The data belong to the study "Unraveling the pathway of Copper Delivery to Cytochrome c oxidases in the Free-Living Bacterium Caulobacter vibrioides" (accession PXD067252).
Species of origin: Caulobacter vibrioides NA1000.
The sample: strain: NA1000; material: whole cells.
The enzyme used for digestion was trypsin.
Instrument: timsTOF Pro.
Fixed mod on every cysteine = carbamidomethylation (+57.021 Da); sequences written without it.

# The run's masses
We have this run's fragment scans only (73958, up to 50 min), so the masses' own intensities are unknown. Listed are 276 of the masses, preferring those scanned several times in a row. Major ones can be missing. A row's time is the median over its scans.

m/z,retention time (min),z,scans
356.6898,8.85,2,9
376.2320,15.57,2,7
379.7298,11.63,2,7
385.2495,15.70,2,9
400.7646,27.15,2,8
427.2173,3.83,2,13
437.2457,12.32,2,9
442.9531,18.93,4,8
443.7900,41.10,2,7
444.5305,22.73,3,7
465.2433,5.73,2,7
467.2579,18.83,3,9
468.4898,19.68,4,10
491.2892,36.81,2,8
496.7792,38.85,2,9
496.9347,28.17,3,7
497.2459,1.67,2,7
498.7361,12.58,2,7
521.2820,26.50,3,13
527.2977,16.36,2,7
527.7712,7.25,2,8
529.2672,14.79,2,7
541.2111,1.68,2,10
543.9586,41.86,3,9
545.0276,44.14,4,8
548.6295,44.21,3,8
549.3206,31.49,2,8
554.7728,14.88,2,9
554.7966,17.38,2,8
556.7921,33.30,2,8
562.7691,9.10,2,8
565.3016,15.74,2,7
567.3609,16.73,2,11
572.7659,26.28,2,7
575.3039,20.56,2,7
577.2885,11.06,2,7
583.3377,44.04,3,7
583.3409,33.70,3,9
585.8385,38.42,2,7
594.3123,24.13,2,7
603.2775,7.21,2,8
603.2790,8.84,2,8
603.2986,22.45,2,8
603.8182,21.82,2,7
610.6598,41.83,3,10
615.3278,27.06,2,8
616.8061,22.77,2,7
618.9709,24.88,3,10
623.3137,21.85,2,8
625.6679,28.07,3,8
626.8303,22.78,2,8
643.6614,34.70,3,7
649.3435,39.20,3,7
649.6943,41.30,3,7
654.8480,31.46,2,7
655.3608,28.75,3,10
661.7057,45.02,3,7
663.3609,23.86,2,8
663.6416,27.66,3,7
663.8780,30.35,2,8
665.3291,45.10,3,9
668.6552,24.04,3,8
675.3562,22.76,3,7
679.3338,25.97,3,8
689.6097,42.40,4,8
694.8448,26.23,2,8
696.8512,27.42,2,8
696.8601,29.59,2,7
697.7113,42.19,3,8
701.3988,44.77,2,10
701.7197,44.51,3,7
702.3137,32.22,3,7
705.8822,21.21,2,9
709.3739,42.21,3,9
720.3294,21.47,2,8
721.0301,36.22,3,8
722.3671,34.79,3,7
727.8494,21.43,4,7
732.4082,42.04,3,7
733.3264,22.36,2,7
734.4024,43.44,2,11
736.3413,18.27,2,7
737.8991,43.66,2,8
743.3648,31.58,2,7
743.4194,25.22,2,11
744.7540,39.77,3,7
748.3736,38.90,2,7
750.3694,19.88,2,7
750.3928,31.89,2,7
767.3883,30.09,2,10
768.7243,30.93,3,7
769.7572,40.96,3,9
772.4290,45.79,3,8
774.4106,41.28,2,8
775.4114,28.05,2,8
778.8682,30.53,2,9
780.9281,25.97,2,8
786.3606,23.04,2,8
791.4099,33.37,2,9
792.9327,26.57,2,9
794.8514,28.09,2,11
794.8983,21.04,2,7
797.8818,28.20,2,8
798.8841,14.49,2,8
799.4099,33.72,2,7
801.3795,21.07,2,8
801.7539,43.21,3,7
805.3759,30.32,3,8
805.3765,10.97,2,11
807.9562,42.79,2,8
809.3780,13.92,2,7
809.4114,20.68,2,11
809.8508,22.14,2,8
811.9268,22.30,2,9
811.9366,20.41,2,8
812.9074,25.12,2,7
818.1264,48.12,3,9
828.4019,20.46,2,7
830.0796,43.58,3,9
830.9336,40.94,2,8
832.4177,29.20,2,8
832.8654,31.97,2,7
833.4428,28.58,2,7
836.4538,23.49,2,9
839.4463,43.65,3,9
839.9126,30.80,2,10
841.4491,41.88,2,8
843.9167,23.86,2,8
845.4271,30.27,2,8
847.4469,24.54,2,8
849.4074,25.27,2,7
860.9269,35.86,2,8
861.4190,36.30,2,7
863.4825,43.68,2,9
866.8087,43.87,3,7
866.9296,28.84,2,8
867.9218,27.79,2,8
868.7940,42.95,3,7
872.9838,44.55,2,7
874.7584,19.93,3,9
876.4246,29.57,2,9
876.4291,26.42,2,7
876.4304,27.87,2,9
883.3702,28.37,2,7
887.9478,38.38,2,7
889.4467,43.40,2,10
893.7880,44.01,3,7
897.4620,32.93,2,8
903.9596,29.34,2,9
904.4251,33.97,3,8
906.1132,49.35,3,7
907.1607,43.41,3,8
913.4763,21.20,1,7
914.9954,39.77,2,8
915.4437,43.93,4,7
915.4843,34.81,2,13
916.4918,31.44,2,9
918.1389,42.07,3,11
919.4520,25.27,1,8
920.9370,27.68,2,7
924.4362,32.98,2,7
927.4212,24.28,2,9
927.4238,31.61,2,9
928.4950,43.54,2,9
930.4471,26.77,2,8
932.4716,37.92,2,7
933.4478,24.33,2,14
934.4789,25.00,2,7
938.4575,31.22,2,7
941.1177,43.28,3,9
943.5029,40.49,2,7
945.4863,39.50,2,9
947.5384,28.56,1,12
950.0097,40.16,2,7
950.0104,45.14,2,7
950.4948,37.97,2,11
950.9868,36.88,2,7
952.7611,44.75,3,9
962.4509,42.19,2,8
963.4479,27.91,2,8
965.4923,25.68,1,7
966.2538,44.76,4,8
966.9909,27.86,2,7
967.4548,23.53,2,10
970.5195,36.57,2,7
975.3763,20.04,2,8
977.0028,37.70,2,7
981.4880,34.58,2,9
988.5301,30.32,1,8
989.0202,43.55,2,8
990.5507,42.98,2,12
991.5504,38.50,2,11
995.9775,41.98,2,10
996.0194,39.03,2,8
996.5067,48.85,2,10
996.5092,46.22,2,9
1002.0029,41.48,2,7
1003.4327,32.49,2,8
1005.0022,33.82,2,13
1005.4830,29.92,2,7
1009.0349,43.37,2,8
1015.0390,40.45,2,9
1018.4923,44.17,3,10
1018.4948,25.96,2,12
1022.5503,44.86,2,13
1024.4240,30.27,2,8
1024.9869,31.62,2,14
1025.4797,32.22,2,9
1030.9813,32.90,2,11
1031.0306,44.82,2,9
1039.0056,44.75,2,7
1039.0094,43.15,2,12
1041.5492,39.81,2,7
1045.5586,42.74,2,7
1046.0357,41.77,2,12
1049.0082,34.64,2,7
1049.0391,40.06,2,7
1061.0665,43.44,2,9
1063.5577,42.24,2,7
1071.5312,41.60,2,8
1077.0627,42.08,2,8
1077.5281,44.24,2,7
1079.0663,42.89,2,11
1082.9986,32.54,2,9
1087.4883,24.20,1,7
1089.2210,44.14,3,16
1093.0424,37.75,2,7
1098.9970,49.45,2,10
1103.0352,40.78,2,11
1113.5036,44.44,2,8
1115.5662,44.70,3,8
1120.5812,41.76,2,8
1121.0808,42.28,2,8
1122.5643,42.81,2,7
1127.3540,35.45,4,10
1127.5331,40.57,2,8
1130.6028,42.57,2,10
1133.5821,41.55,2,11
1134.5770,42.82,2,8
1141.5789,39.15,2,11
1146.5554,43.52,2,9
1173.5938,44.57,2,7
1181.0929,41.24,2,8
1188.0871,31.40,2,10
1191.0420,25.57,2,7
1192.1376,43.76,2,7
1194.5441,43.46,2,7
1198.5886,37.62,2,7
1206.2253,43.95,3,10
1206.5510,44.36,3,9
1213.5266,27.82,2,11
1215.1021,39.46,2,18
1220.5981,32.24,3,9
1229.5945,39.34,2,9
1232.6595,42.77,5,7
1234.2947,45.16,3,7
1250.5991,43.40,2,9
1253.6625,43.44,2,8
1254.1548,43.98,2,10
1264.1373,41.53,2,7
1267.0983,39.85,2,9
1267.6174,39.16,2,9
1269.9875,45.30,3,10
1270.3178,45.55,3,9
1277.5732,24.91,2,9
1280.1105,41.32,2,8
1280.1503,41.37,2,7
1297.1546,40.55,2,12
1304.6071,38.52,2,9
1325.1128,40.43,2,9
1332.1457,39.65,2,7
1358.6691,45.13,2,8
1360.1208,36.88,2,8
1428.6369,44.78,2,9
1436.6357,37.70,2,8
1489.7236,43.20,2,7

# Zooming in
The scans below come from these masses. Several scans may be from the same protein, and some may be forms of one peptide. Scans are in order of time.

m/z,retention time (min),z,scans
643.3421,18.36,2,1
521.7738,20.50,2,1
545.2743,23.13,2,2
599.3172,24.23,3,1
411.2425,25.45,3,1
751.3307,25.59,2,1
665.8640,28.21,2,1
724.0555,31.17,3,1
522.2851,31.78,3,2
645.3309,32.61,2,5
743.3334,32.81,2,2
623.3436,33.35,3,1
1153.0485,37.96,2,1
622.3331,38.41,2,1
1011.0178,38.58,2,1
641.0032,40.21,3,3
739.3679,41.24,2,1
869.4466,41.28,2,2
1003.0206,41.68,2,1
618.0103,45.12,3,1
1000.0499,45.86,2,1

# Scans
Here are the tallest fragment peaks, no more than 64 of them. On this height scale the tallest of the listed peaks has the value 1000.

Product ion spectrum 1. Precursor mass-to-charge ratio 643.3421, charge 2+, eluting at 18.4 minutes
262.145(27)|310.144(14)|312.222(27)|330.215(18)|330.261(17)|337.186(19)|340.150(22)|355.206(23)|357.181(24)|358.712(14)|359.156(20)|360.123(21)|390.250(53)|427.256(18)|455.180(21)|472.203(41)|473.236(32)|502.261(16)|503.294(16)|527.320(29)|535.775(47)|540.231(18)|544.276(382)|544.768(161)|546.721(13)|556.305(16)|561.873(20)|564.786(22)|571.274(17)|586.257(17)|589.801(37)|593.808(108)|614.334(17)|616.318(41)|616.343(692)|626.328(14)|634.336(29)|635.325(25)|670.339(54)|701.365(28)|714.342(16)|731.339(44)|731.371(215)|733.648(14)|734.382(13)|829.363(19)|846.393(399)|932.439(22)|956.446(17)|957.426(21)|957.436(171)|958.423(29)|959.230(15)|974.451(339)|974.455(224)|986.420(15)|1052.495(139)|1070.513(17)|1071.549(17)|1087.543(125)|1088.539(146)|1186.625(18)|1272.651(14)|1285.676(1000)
Peptide call: VVLQDDPEKSR (confidence 0.99)
Protein: Beta-lactamase family protein (CCNA_03294, A0A0H3CB89)
Ions assigned: 312.222 [b3+], 357.181 [y6-H2O++], 390.250 [y3+], 472.203 [internal LQDD], 502.261 [y4-NH3+], 544.276 [y9++], 593.808 [y10++], 616.343 [y5+], 634.336 [precursor-H2O++], 670.339 [b6+], 714.342 [y6-NH3+], 731.371 [y6+], 829.363 [y7-NH3+], 846.393 [y7+], 956.446 [y8-H2O+], 957.426 [y8-NH3+], 974.455 [y8+], 1070.513 [y9-NH3+], 1087.543 [y9+], 1088.539 [y9+ iso1], 1186.625 [y10+], 1285.676 [precursor+]

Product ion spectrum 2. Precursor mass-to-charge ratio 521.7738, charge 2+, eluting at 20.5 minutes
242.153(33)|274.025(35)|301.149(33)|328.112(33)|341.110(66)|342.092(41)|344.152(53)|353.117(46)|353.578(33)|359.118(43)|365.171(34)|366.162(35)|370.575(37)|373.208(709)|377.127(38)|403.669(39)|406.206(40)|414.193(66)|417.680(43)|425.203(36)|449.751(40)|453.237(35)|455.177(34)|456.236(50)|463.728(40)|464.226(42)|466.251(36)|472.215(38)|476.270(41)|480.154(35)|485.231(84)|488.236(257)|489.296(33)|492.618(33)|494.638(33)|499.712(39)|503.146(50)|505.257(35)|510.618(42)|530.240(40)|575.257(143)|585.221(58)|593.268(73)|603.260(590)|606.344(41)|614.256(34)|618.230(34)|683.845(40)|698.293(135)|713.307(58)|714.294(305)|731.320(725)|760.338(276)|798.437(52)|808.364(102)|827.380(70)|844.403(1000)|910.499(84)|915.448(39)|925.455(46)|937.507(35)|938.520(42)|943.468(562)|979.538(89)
Compared with scan 1, the neutral mass is about 243.14 Da lighter. Shifted by that mass: that scan's y5+ to 373.208 (y3+ here), y6+ to 488.236 (y4+ here), y7+ to 603.260 (y5+ here), y8+ to 731.320 (y6+ here), y9+ to 844.403 (y7+ here).
Peptide call: VVLQDDPEK (confidence 0.99)
Protein: Beta-lactamase family protein (CCNA_03294, A0A0H3CB89)
Ions assigned: 328.112 [internal DDP], 359.118 [internal QDD], 366.162 [y6++], 373.208 [y3+], 414.193 [y7-NH3++], 463.728 [y8-NH3++], 464.226 [y8-NH3++ iso1], 488.236 [y4+], 603.260 [y5+], 713.307 [y6-H2O+], 714.294 [y6-NH3+], 731.320 [y6+], 827.380 [y7-NH3+], 844.403 [y7+], 925.455 [y8-H2O+], 943.468 [y8+]

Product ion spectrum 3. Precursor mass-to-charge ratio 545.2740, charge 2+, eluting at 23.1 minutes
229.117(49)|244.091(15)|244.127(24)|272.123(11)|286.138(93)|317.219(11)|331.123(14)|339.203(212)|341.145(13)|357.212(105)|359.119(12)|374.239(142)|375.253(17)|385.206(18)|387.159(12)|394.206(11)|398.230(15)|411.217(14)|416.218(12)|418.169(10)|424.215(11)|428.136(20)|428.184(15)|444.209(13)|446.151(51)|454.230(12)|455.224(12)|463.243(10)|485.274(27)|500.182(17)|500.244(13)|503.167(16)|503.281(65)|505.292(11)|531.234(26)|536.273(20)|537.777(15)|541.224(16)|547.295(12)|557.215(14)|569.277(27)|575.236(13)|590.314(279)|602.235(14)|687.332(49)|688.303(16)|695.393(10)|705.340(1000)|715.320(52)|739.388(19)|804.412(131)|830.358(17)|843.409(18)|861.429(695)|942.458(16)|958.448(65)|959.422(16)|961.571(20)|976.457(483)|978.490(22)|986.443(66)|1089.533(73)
Peptide call: LDGVDSEGGLK (confidence 0.99)
Protein: Beta-lactamase family protein (CCNA_03294, A0A0H3CB89)
Ions assigned: 229.117 [b2+], 244.091 [internal EGG], 272.123 [internal DGV], 286.138 [b3+], 317.219 [y3+], 331.123 [internal SEGG], 357.212 [y4-NH3+], 374.239 [y4+], 385.206 [b4+], 485.274 [y5-H2O+], 500.244 [b5+], 503.281 [y5+], 536.273 [precursor-H2O++], 590.314 [y6+], 687.332 [y7-H2O+], 688.303 [y7-NH3+], 705.340 [y7+], 804.412 [y8+], 830.358 [b9+], 843.409 [y9-H2O+], 861.429 [y9+], 958.448 [y10-H2O+], 959.422 [y10-NH3+], 976.457 [y10+], 1089.533 [precursor+]

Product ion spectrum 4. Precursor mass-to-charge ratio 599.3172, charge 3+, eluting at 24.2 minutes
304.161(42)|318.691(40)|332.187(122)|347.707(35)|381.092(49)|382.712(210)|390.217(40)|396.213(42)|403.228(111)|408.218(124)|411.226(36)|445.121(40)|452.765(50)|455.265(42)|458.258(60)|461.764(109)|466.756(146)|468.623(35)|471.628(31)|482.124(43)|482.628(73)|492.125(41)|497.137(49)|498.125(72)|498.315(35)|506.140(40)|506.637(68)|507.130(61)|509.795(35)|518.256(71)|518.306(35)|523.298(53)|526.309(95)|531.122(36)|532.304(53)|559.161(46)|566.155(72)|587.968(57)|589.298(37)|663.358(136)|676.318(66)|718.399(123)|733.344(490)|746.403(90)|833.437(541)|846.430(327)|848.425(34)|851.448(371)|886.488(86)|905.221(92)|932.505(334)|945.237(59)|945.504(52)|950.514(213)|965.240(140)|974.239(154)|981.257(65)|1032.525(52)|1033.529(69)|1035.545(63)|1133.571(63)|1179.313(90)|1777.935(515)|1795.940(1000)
Peptide call: RGQLAHTSVLGSADVER (confidence 0.99)
Protein: Beta-lactamase family protein (CCNA_03294, A0A0H3CB89)
Ions assigned: 304.161 [y2+], 332.187 [b6++], 382.712 [b7++], 403.228 [y3+], 455.265 [b4+], 466.756 [b9-H2O++], 498.315 [a5+], 518.256 [y4+], 523.298 [b10-H2O++], 526.309 [b5+], 532.304 [b10++], 589.298 [y5+], 663.358 [b6+], 676.318 [y6+], 733.344 [y7+], 746.403 [b7-H2O+], 833.437 [b8-H2O+], 846.430 [y8+], 851.448 [b8+], 932.505 [b9-H2O+], 945.504 [y9+], 950.514 [b9+], 1032.525 [y10+], 1133.571 [y11+], 1795.940 [precursor+]

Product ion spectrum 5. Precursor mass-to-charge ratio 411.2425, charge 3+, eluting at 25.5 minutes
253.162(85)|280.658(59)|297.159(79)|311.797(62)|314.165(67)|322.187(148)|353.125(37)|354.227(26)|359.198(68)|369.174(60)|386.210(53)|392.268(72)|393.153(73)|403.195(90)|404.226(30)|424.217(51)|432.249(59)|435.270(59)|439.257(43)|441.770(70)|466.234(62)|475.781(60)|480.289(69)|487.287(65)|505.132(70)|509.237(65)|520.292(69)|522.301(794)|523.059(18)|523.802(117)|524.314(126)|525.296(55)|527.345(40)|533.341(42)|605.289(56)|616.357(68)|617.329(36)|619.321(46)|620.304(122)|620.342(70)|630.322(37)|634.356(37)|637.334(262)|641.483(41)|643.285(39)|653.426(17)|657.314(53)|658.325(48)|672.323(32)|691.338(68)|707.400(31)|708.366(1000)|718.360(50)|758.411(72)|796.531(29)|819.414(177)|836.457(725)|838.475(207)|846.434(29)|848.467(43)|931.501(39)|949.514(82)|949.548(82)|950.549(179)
Peptide call: GKPLKADSLFR (confidence 0.99)
Protein: Beta-lactamase family protein (CCNA_03294, A0A0H3CB89)
Ions assigned: 322.187 [y2+], 435.270 [y3+], 522.301 [y4+], 523.802 [y9++], 616.357 [precursor++], 619.321 [y5-H2O+], 620.304 [y5-NH3+], 637.334 [y5+], 691.338 [y6-NH3+], 708.366 [y6+], 836.457 [y7+], 949.548 [y8+]

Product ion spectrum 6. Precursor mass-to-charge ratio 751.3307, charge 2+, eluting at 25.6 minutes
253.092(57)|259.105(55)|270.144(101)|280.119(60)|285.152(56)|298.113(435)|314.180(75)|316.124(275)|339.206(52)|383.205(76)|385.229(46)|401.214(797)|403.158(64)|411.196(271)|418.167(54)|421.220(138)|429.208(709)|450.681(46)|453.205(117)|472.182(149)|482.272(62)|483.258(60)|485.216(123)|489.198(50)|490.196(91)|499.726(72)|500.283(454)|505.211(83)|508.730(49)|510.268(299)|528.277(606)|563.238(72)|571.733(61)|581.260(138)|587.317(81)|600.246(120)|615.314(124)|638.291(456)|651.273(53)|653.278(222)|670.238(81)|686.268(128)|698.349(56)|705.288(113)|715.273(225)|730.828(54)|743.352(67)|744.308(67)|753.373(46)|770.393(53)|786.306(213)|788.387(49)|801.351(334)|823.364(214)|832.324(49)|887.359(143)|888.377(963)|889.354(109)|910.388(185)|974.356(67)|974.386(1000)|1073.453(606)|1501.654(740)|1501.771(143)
Peptide call: SGGGGLVSTADDYM(+15.99)R (confidence 0.99)
Protein: Beta-lactamase family protein (CCNA_03294, A0A0H3CB89)
Ions assigned: 259.105 [b4+], 298.113 [b5-H2O+], 316.124 [b5+], 401.214 [a6+], 411.196 [b6-H2O+], 421.220 [y3-CH4SO+], 429.208 [b6+], 485.216 [y3+], 500.283 [a7+], 510.268 [b7-H2O+], 528.277 [b7+], 587.317 [a8+], 600.246 [y4+], 615.314 [b8+], 651.273 [y5-CH4SO+], 698.349 [b9-H2O+], 715.273 [y5+], 786.306 [y6+], 887.359 [y7+], 910.388 [y8-CH4SO+], 974.386 [y8+], 1073.453 [y9+], 1501.654 [precursor+]

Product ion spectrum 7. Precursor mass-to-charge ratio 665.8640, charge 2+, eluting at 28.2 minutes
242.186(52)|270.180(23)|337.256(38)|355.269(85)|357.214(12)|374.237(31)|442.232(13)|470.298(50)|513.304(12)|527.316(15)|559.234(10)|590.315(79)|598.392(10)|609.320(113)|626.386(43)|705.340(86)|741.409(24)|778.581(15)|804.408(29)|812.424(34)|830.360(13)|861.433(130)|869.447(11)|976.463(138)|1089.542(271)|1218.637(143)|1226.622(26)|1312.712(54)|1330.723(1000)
Compared with scan 3, this peptide measures about 241.18 Da heavier. Shared peaks include that scan's y4+, y6+, y7+, y8+, y9+ and y10+. Moved by the same mass: that scan's b2+ to 470.298 (b4+ here), b3+ to 527.316 (b5+ here), b4+ to 626.386 (b6+ here), b5+ to 741.409 (b7+ here).
Peptide call: LKLDGVDSEGGLK (confidence 0.99)
Protein: Beta-lactamase family protein (CCNA_03294, A0A0H3CB89)
Ions assigned: 242.186 [b2+], 337.256 [b3-H2O+], 355.269 [b3+], 357.214 [y4-NH3+], 374.237 [y4+], 470.298 [b4+], 527.316 [b5+], 590.315 [y6+], 598.392 [a6+], 609.320 [y12++], 626.386 [b6+], 705.340 [y7+], 741.409 [b7+], 804.408 [y8+], 861.433 [y9+], 976.463 [y10+], 1089.542 [y11+], 1330.723 [precursor+]

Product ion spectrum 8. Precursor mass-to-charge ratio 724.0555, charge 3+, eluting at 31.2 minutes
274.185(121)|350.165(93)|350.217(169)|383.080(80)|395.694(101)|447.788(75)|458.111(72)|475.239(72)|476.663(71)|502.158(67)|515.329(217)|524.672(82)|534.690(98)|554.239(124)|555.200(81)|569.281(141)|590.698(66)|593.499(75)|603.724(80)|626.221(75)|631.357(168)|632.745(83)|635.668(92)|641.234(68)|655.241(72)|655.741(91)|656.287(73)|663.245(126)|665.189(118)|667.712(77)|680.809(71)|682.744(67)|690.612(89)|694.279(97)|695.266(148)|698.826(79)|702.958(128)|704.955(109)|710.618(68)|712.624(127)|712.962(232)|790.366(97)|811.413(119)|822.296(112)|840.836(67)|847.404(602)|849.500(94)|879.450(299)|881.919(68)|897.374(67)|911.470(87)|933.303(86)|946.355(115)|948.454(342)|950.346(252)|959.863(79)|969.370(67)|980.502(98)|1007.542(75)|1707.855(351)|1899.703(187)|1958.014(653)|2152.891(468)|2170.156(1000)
Peptide call: LVHISAAGVEADKPTAFNTTK (confidence 0.90)
Protein: NADH-ubiquinone oxidoreductase (CCNA_02993, A0A0H3CBZ3)
Ions assigned: 350.217 [b3+], 879.450 [y8+], 911.470 [b18++], 1007.542 [y9+], 1707.855 [y17+], 1958.014 [y19+]

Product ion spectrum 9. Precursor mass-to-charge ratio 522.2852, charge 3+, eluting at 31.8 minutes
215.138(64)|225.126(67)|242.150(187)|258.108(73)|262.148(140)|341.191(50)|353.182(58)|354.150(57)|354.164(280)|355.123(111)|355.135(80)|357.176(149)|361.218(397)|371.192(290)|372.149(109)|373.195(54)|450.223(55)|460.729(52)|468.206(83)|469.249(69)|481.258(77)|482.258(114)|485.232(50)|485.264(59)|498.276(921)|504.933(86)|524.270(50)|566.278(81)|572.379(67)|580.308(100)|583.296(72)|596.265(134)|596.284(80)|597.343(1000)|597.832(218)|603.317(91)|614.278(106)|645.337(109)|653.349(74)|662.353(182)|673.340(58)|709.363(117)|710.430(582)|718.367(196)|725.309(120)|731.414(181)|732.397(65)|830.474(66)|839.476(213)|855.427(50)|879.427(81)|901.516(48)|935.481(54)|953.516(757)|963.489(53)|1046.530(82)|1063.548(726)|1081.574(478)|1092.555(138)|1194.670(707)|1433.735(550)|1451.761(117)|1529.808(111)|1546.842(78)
Peptide call: LQELQNELVHVSR (confidence 0.99)
Protein: Sensor protein FixL (fixL, A0A0H3C7U2)
Ions assigned: 225.126 [b2-NH3+], 242.150 [b2+], 258.108 [internal QE], 262.148 [y2+], 353.182 [b3-H2O+], 354.164 [b3-NH3+], 357.176 [internal NEL], 361.218 [y3+], 371.192 [b3+], 372.149 [internal QNE], 485.232 [internal ELQN], 498.276 [y4+], 597.343 [y5+], 597.832 [y10++], 653.349 [y11-H2O++], 662.353 [y11++], 710.430 [y6+], 839.476 [y7+], 855.427 [b7+], 953.516 [y8+], 1081.574 [y9+], 1194.670 [y10+], 1433.735 [y12-H2O+], 1451.761 [y12+]

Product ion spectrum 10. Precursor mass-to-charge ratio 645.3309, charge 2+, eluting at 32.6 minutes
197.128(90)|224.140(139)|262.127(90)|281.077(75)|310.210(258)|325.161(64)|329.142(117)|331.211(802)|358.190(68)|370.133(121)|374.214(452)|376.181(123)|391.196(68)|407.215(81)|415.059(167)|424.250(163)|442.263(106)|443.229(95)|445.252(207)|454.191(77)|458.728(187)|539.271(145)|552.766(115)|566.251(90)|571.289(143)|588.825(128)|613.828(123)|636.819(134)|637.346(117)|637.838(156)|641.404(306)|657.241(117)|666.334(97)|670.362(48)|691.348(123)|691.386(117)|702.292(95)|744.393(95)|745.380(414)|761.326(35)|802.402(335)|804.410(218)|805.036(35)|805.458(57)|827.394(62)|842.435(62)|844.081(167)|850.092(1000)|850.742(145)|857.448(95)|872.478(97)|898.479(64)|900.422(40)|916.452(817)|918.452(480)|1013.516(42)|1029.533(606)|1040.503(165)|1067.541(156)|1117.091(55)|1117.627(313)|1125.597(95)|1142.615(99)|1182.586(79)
Peptide call: M(+15.99)LLNGGELDGVR (confidence 0.99)
Protein: Beta-lactamase family protein (CCNA_03294, A0A0H3CB89)
Ions assigned: 197.128 [b2-CH4SO+], 310.210 [b3-CH4SO+], 331.211 [y3+], 374.214 [b3+], 458.728 [y9++], 636.819 [precursor-NH3++], 670.362 [y6-H2O+], 745.380 [y7+], 802.402 [y8+], 827.394 [b8-NH3+], 916.452 [y9+], 1029.533 [y10+], 1125.597 [y11-NH3+], 1142.615 [y11+]

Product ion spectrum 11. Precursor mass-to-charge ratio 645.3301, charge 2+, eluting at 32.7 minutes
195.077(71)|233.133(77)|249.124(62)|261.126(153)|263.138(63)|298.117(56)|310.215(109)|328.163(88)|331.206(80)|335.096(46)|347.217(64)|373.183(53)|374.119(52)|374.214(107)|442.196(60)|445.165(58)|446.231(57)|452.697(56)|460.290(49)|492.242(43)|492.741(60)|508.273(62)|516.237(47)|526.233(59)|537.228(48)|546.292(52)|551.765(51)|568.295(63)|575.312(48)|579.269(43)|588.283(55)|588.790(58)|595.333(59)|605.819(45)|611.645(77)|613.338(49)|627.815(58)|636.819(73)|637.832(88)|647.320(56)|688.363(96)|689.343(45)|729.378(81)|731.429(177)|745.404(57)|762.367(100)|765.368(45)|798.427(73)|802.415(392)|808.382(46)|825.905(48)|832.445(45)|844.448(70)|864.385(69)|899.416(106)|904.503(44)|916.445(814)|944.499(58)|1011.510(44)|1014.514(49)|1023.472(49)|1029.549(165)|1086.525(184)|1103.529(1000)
The same precursor as scan 10 and at about the same time. The peaks in common include scan 10's b3+, y3+, y8+, y9+ and y10+.
Peptide call: M(+15.99)LLNGGELDGVR (confidence 0.99)
Protein: Beta-lactamase family protein (CCNA_03294, A0A0H3CB89)
Ions assigned: 233.133 [a2+], 261.126 [b2+], 331.206 [y3+], 374.214 [b3+], 446.231 [y4+], 636.819 [precursor-NH3++], 688.363 [y6+], 802.415 [y8+], 899.416 [y9-NH3+], 916.445 [y9+], 1011.510 [y10-H2O+], 1029.549 [y10+]

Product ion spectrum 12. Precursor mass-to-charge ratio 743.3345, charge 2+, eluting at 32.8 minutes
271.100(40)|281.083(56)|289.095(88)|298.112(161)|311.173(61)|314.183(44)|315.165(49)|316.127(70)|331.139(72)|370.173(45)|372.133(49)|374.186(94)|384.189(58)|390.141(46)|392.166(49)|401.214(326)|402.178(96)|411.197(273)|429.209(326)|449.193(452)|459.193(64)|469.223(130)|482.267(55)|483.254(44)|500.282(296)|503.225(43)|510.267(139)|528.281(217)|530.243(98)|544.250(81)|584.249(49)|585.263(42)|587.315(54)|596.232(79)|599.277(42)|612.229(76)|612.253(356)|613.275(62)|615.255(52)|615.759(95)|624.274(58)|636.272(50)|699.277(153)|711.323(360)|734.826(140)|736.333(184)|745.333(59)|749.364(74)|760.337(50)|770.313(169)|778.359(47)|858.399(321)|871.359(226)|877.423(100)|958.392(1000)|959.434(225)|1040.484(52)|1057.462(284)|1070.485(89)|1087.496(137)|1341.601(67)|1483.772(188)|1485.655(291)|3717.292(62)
Against scan 6, the neutral mass is about 15.99 Da lighter. Shared peaks include scan 6's b5+, b6+ and b7+. Shifted by that mass: that scan's y3+ to 469.223, y4+ to 584.249, y5+ to 699.277, y6+ to 770.313, y7+ to 871.359.
Peptide call: SGGGGLVSTADDYMR (confidence 0.99)
Protein: Beta-lactamase family protein (CCNA_03294, A0A0H3CB89)
Ions assigned: 298.112 [b5-H2O+], 316.127 [b5+], 401.214 [a6+], 411.197 [b6-H2O+], 429.209 [b6+], 469.223 [y3+], 500.282 [a7+], 510.267 [b7-H2O+], 528.281 [b7+], 584.249 [y4+], 699.277 [y5+], 734.826 [precursor-NH3++], 770.313 [y6+], 871.359 [y7+], 958.392 [y8+], 1057.462 [y9+], 1341.601 [y13+], 1485.655 [precursor+]

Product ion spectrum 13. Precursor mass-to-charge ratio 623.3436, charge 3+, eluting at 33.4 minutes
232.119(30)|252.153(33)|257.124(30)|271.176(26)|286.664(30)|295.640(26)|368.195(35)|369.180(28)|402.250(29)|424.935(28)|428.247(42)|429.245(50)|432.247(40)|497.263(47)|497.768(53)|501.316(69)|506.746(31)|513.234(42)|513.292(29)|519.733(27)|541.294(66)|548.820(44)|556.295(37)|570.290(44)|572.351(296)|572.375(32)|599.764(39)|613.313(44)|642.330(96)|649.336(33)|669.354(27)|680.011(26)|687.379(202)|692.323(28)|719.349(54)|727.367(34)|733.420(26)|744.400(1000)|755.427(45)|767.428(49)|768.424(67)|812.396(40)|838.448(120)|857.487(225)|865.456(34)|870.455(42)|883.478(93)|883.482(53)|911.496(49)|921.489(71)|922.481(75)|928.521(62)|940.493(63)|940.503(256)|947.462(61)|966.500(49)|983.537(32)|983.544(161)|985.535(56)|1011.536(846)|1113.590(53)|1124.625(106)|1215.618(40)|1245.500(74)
Peptide call: KAFGHTIGAGAIGDAVNIR (confidence 0.99)
Protein: YceI-like domain protein (CCNA_02203, A0A0H3C990)
Ions assigned: 257.124 [internal GAGA], 271.176 [y2-NH3+], 402.250 [y3+], 429.245 [y8++], 497.263 [b11-H2O++], 497.768 [b11-NH3++], 501.316 [y4+], 513.292 [a5+], 541.294 [b5+], 572.351 [y5+], 642.330 [b6+], 687.379 [y6+], 727.367 [y7-NH3+], 744.400 [y7+], 755.427 [b7+], 838.448 [b18-H2O++], 857.487 [y8+], 865.456 [b9-H2O+], 870.455 [y18++], 883.478 [b9+], 911.496 [y9-NH3+], 922.481 [b10-H2O+], 928.521 [y9+], 940.503 [b10+], 983.544 [a11+], 985.535 [y10+], 1011.536 [b11+], 1113.590 [y12+], 1124.625 [b12+]

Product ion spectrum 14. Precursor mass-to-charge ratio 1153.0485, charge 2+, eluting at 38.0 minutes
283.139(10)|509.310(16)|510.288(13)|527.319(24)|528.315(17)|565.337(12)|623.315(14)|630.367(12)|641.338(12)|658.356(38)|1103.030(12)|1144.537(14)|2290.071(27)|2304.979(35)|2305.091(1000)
Peptide call: NVSLLMPEPYQSAHDGYLDR (confidence 0.60); other (confidence 0.40)
Protein: Sensor protein FixL (fixL, A0A0H3C7U2), if the peptide is right
Ions assigned: 283.139 [b3-H2O+], 509.310 [b5-H2O+], 510.288 [b5-NH3+], 527.319 [b5+], 623.315 [y5+], 630.367 [a6+], 641.338 [b6-NH3+], 658.356 [b6+], 1144.537 [precursor-NH3++], 2305.091 [precursor+]

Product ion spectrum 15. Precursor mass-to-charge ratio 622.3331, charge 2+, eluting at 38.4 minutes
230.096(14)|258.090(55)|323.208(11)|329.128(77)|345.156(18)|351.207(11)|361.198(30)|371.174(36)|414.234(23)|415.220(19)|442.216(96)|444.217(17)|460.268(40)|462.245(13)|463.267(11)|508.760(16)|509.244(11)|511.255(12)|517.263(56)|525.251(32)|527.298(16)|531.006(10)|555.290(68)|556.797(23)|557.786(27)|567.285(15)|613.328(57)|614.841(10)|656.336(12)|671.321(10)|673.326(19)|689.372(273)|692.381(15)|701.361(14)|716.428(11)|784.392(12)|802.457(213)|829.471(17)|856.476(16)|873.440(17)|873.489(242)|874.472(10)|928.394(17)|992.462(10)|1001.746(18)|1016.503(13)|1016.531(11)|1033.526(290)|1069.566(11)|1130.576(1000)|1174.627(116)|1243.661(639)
Peptide call: LPCALTQVWR (confidence 0.99)
Protein: Beta-lactamase family protein (CCNA_03294, A0A0H3CB89)
Ions assigned: 230.096 [internal PC-CO], 258.090 [internal PC], 329.128 [internal PCA], 345.156 [internal CAL], 361.198 [y2+], 371.174 [b3+], 414.234 [internal ALTQ], 442.216 [b4+], 460.268 [y3+], 508.760 [y8-NH3++], 517.263 [y8++], 527.298 [a5+], 555.290 [b5+], 556.797 [y9-H2O++], 613.328 [precursor-H2O++], 656.336 [b6+], 671.321 [internal PCALTQ], 689.372 [y5+], 784.392 [b7+], 802.457 [y6+], 856.476 [y7-NH3+], 873.489 [y7+], 1016.503 [y8-NH3+], 1033.526 [y8+], 1069.566 [b9+], 1130.576 [y9+], 1243.661 [precursor+]

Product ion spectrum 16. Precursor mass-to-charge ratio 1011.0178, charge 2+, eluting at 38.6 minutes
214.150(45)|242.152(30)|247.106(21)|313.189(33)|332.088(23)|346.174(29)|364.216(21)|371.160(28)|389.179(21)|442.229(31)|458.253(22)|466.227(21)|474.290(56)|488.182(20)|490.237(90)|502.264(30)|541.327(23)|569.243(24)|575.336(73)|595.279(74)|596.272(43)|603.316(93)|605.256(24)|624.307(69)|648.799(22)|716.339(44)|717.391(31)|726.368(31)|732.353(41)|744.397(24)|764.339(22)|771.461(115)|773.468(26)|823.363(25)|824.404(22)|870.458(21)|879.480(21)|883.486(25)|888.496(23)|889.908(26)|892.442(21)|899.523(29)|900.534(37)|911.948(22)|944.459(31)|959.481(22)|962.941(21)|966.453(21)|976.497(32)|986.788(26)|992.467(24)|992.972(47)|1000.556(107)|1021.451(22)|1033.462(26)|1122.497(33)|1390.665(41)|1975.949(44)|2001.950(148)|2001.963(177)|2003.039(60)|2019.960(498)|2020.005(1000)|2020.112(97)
Peptide call: VTGDMTIM(+15.99)GVTQPVTLDVK (confidence 0.90)
Protein: YceI-like domain protein (CCNA_02203, A0A0H3C990)
Ions assigned: 474.290 [y4+], 541.327 [y10-H2O++], 575.336 [y5+], 605.256 [b6+], 771.461 [y7+], 899.523 [y8+], 1000.556 [y9+], 1021.451 [b10+], 1122.497 [b11+]

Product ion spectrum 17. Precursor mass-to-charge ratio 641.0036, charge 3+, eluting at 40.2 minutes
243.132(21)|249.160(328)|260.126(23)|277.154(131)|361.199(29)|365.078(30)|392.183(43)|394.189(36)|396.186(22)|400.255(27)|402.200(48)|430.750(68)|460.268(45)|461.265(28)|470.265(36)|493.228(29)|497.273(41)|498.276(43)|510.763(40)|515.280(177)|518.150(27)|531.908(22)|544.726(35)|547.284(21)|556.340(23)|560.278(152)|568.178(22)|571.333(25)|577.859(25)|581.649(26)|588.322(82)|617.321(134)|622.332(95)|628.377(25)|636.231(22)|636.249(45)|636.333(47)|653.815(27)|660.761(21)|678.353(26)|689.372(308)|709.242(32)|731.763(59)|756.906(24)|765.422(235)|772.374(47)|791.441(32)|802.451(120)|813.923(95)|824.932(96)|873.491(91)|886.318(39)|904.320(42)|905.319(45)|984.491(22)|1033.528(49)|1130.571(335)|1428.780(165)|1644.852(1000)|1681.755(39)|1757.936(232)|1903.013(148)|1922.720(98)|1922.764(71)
Compared with scan 15, the neutral mass is about 677.34 Da heavier. Recurring here: that scan's y2+, y3+, y5+, y6+, y7+, y8+ and y9+.
Peptide call: YIDTGKLPCALTQVWR (confidence 0.99)
Protein: Beta-lactamase family protein (CCNA_03294, A0A0H3CB89)
Ions assigned: 249.160 [a2+], 277.154 [b2+], 361.199 [y2+], 392.183 [b3+], 400.255 [internal TGKL], 402.200 [internal DTGK], 460.268 [y3+], 493.228 [b4+], 560.278 [b10++], 588.322 [y4+], 622.332 [y10++], 678.353 [b6+], 689.372 [y5+], 756.906 [y13-NH3++], 765.422 [y13++], 791.441 [b7+], 802.451 [y6+], 813.923 [y14-H2O++], 873.491 [y7+], 1033.528 [y8+], 1130.571 [y9+], 1428.780 [y12+], 1644.852 [y14+], 1757.936 [y15+]

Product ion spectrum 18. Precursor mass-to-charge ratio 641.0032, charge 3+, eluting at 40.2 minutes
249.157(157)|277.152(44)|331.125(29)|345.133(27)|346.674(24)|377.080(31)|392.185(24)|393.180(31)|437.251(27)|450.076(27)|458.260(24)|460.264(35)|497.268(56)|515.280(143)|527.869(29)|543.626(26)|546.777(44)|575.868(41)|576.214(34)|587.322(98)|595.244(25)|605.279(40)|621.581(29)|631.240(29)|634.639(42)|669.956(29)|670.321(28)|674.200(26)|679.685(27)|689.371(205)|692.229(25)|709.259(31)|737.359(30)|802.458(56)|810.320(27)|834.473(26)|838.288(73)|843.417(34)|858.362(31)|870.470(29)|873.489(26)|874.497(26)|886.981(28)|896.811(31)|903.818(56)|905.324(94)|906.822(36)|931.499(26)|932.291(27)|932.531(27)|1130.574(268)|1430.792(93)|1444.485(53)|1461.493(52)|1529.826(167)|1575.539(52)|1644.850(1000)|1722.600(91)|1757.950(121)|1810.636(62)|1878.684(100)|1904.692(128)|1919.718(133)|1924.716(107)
The same precursor as scan 17 and at about the same time. Shared peaks include that scan's b3+, y3+, y5+, y6+, y7+, y9+, y14+ and y15+.
Peptide call: YIDTGKLPCALTQVWR (confidence 0.99)
Protein: Beta-lactamase family protein (CCNA_03294, A0A0H3CB89)
Ions assigned: 249.157 [a2+], 277.152 [b2+], 392.185 [b3+], 437.251 [y7++], 460.264 [y3+], 689.371 [y5+], 802.458 [y6+], 870.470 [b8-H2O+], 873.489 [y7+], 874.497 [y7+ iso1], 1130.574 [y9+], 1529.826 [y13+], 1644.850 [y14+], 1757.950 [y15+]

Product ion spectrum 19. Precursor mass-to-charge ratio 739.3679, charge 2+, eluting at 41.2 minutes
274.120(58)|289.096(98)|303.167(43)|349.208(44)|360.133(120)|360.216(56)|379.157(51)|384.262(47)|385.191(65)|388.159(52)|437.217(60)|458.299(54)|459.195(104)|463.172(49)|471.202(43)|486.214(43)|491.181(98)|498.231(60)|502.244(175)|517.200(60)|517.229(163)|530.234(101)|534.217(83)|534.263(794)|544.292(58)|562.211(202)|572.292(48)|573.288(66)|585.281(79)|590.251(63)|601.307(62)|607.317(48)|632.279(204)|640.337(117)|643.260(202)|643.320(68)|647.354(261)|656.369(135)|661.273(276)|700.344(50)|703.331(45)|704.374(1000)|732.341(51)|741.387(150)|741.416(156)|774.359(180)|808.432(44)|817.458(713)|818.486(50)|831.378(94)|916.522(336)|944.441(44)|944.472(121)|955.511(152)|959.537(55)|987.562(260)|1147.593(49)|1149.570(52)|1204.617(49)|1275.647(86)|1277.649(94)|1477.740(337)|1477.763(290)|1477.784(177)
Peptide call: MAAGCAVLGLPFDR (confidence 0.99)
Protein: Probable branched-chain-amino-acid aminotransferase (CCNA_03047, A0A0H3CDT0)
Ions assigned: 274.120 [b3+], 289.096 [internal AGC], 360.133 [internal AAGC], 437.217 [y3+], 491.181 [b5+], 534.217 [a6+], 534.263 [y4+], 562.211 [b6+], 643.260 [b7-H2O+], 647.354 [y5+], 661.273 [b7+], 704.374 [y6+], 774.359 [b8+], 817.458 [y7+], 831.378 [b9+], 916.522 [y8+], 944.472 [b10+], 987.562 [y9+], 1147.593 [y10+], 1204.617 [y11+], 1275.647 [y12+]

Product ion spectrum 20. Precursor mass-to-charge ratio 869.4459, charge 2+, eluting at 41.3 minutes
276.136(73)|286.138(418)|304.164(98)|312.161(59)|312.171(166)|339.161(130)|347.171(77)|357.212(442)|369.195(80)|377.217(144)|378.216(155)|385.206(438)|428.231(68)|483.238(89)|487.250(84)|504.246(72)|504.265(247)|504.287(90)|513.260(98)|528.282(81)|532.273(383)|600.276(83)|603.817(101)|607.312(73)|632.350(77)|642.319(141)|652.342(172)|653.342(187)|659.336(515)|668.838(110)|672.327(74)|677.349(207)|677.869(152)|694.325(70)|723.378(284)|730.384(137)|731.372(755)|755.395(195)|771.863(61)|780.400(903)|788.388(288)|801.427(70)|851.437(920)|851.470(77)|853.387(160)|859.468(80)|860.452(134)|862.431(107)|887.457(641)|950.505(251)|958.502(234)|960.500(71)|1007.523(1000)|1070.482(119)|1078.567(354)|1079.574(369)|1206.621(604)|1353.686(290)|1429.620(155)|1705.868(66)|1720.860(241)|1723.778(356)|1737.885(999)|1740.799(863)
Peptide call: DIGVFQAGVAGAFQTTR (confidence 0.50); DLGVFQAGVAGAFQTTR (confidence 0.50)
I/L variants: identical fragment masses.
Protein: Beta-lactamase family protein (CCNA_03294, A0A0H3CB89)
Ions assigned, assuming the first: 276.136 [internal FQ], 286.138 [b3+], 304.164 [internal GVF], 347.171 [internal FQA], 357.212 [a4+], 377.217 [y3+], 385.206 [b4+], 504.265 [y10++], 532.273 [b5+], 603.817 [y12++], 642.319 [b6-H2O+], 652.342 [y5+], 668.838 [y13-NH3++], 677.349 [y13++], 723.378 [y6+], 731.372 [b7+], 755.395 [y15++], 780.400 [y7+], 788.388 [b8+], 851.437 [y8+], 859.468 [a9+], 860.452 [precursor-H2O++], 887.457 [b9+], 950.505 [y9+], 958.502 [b10+], 1007.523 [y10+], 1078.567 [y11+], 1079.574 [y11+ iso1], 1206.621 [y12+], 1353.686 [y13+], 1737.885 [precursor+]

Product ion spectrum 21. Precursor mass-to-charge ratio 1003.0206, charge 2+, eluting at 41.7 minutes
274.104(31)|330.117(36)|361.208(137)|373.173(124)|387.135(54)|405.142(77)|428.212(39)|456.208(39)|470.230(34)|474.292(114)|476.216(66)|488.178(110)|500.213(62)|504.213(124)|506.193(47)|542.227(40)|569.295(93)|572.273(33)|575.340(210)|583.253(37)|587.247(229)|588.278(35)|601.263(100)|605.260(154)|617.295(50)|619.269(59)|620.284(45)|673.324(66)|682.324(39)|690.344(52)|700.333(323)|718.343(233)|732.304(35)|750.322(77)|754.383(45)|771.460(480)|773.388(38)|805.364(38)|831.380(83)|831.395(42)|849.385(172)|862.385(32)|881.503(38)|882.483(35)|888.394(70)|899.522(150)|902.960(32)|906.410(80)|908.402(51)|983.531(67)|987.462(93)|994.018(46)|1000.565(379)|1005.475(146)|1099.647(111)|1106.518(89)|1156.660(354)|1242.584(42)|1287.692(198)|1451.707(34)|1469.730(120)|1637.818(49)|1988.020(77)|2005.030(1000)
Against scan 16, the neutral mass is about 15.99 Da lighter. Recurring here: that scan's b6+, y4+, y5+, y7+, y8+ and y9+. Shifted by that mass: scan 16's b10+ to 1005.475, b11+ to 1106.518.
Peptide call: VTGDMTIMGVTQPVTLDVK (confidence 0.99)
Protein: YceI-like domain protein (CCNA_02203, A0A0H3C990)
Ions assigned: 274.104 [internal TGD], 361.208 [y3+], 373.173 [b4+], 405.142 [internal TGDM], 474.292 [y4+], 476.216 [a5+], 504.213 [b5+], 575.340 [y5+], 587.247 [b6-H2O+], 605.260 [b6+], 700.333 [b7-H2O+], 718.343 [b7+], 771.460 [y7+], 831.380 [b8-H2O+], 849.385 [b8+], 881.503 [y8-H2O+], 882.483 [y8-NH3+], 888.394 [b9-H2O+], 899.522 [y8+], 902.960 [y17++], 906.410 [b9+], 983.531 [y9-NH3+], 987.462 [b10-H2O+], 994.018 [precursor-H2O++], 1000.565 [y9+], 1005.475 [b10+], 1099.647 [y10+], 1106.518 [b11+], 1156.660 [y11+], 1287.692 [y12+], 2005.030 [precursor+]

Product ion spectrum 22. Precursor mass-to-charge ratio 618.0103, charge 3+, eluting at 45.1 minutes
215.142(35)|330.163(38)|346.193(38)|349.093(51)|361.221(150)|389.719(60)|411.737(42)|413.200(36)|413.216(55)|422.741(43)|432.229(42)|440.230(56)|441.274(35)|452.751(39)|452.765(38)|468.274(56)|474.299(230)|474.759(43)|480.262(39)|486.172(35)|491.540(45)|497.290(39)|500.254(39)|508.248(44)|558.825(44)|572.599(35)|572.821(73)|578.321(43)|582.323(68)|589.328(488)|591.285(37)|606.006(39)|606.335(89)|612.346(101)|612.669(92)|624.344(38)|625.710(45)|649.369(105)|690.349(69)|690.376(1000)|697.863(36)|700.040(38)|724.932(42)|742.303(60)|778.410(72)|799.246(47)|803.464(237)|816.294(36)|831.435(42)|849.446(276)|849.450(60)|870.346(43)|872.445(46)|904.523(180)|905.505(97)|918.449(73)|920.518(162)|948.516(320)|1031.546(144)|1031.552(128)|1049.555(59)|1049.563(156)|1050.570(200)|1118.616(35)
Peptide call: LDLVHAEAVTLTDLVSR (confidence 0.99)
Protein: NADH-ubiquinone oxidoreductase (CCNA_02993, A0A0H3CBZ3)
Ions assigned: 361.221 [y3+], 441.274 [b4+], 452.765 [y8++], 474.299 [y4+], 474.759 [b9++], 572.821 [b11-H2O++], 578.321 [b5+], 589.328 [y5+], 612.346 [precursor-NH3+++], 649.369 [b6+], 690.376 [y6+], 697.863 [y13-NH3++], 778.410 [b7+], 803.464 [y7+], 831.435 [b8-H2O+], 849.446 [b8+], 904.523 [y8+], 920.518 [a9+], 948.516 [b9+], 1031.552 [b10-H2O+], 1049.563 [b10+], 1050.570 [b10+ iso1]

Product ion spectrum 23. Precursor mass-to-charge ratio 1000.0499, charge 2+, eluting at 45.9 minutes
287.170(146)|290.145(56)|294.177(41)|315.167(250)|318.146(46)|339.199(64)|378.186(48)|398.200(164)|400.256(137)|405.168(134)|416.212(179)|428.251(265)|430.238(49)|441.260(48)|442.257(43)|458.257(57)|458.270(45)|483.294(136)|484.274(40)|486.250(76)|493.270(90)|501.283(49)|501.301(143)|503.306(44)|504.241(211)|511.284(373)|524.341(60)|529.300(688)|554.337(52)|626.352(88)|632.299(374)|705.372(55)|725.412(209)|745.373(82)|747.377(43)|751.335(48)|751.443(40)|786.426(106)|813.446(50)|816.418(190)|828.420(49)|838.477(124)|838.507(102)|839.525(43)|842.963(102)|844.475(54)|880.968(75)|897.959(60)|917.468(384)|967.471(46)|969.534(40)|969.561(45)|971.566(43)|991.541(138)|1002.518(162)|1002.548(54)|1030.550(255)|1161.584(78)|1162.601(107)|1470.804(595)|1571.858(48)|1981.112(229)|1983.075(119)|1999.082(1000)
Peptide call: ASGVLTPVLMLTALGAVDDR (confidence 0.99)
Protein: Two-component response regulator protein (CCNA_01351, A0A0H3C6A7)
Ions assigned: 287.170 [a4+], 290.145 [y2+], 315.167 [b4+], 400.256 [a5+], 405.168 [y3+], 428.251 [b5+], 501.301 [a6+], 504.241 [y4+], 511.284 [b6-H2O+], 529.300 [b6+], 554.337 [internal PVLML], 626.352 [b7+], 632.299 [y6+], 725.412 [b8+], 745.373 [y7+], 786.426 [y15++], 816.418 [y8+], 838.507 [b9+], 842.963 [y16++], 917.468 [y9+], 969.534 [b10+], 991.541 [precursor-NH3++], 1030.550 [y10+], 1161.584 [y11+], 1470.804 [y14+], 1571.858 [y15+], 1999.082 [precursor+]

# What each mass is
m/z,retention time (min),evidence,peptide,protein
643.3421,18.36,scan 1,VVLQDDPEKSR,Beta-lactamase family protein (A0A0H3CB89)
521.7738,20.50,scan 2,VVLQDDPEK,Beta-lactamase family protein (A0A0H3CB89)
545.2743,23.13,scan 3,LDGVDSEGGLK,Beta-lactamase family protein (A0A0H3CB89)
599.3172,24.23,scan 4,RGQLAHTSVLGSADVER,Beta-lactamase family protein (A0A0H3CB89)
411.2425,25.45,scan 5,GKPLKADSLFR,Beta-lactamase family protein (A0A0H3CB89)
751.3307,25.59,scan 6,SGGGGLVSTADDYM(+15.99)R,Beta-lactamase family protein (A0A0H3CB89)
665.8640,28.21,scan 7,LKLDGVDSEGGLK,Beta-lactamase family protein (A0A0H3CB89)
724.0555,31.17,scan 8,LVHISAAGVEADKPTAFNTTK,NADH-ubiquinone oxidoreductase (A0A0H3CBZ3)
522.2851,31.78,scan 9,LQELQNELVHVSR,fixL
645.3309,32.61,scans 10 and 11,M(+15.99)LLNGGELDGVR,Beta-lactamase family protein (A0A0H3CB89)
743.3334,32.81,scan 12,SGGGGLVSTADDYMR,Beta-lactamase family protein (A0A0H3CB89)
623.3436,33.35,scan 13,KAFGHTIGAGAIGDAVNIR,YceI-like domain protein (A0A0H3C990)
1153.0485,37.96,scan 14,NVSLLMPEPYQSAHDGYLDR (uncertain),"fixL, if the peptide is right"
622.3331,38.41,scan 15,LPCALTQVWR,Beta-lactamase family protein (A0A0H3CB89)
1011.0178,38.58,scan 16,VTGDMTIM(+15.99)GVTQPVTLDVK,YceI-like domain protein (A0A0H3C990)
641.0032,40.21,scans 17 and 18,YIDTGKLPCALTQVWR,Beta-lactamase family protein (A0A0H3CB89)
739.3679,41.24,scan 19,MAAGCAVLGLPFDR,Probable branched-chain-amino-acid aminotransferase (A0A0H3CDT0)
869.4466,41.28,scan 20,DIGVFQAGVAGAFQTTR (I or L uncertain),Beta-lactamase family protein (A0A0H3CB89)
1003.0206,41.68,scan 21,VTGDMTIMGVTQPVTLDVK,YceI-like domain protein (A0A0H3C990)
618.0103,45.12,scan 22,LDLVHAEAVTLTDLVSR,NADH-ubiquinone oxidoreductase (A0A0H3CBZ3)
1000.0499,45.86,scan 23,ASGVLTPVLMLTALGAVDDR,Two-component response regulator protein (A0A0H3C6A7)

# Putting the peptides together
- Scans 1, 2, 3, 4, 5, 6, 7, 10, 11, 12, 15, 17, 18 and 20: 11 peptides of Beta-lactamase family protein (CCNA_03294, A0A0H3CB89). These scans cover residues 25-68, 105-121, 155-167, 248-258, 267-281 and 285-296 of its 408 residues.
- Scans 8 and 22: 2 peptides of NADH-ubiquinone oxidoreductase (CCNA_02993, A0A0H3CBZ3). These scans cover residues 106-126 and 206-222 of its 430 residues.
- Scans 13, 16 and 21: 2 peptides of YceI-like domain protein (CCNA_02203, A0A0H3C990). These scans cover residues 123-141 and 166-184 of its 192 residues.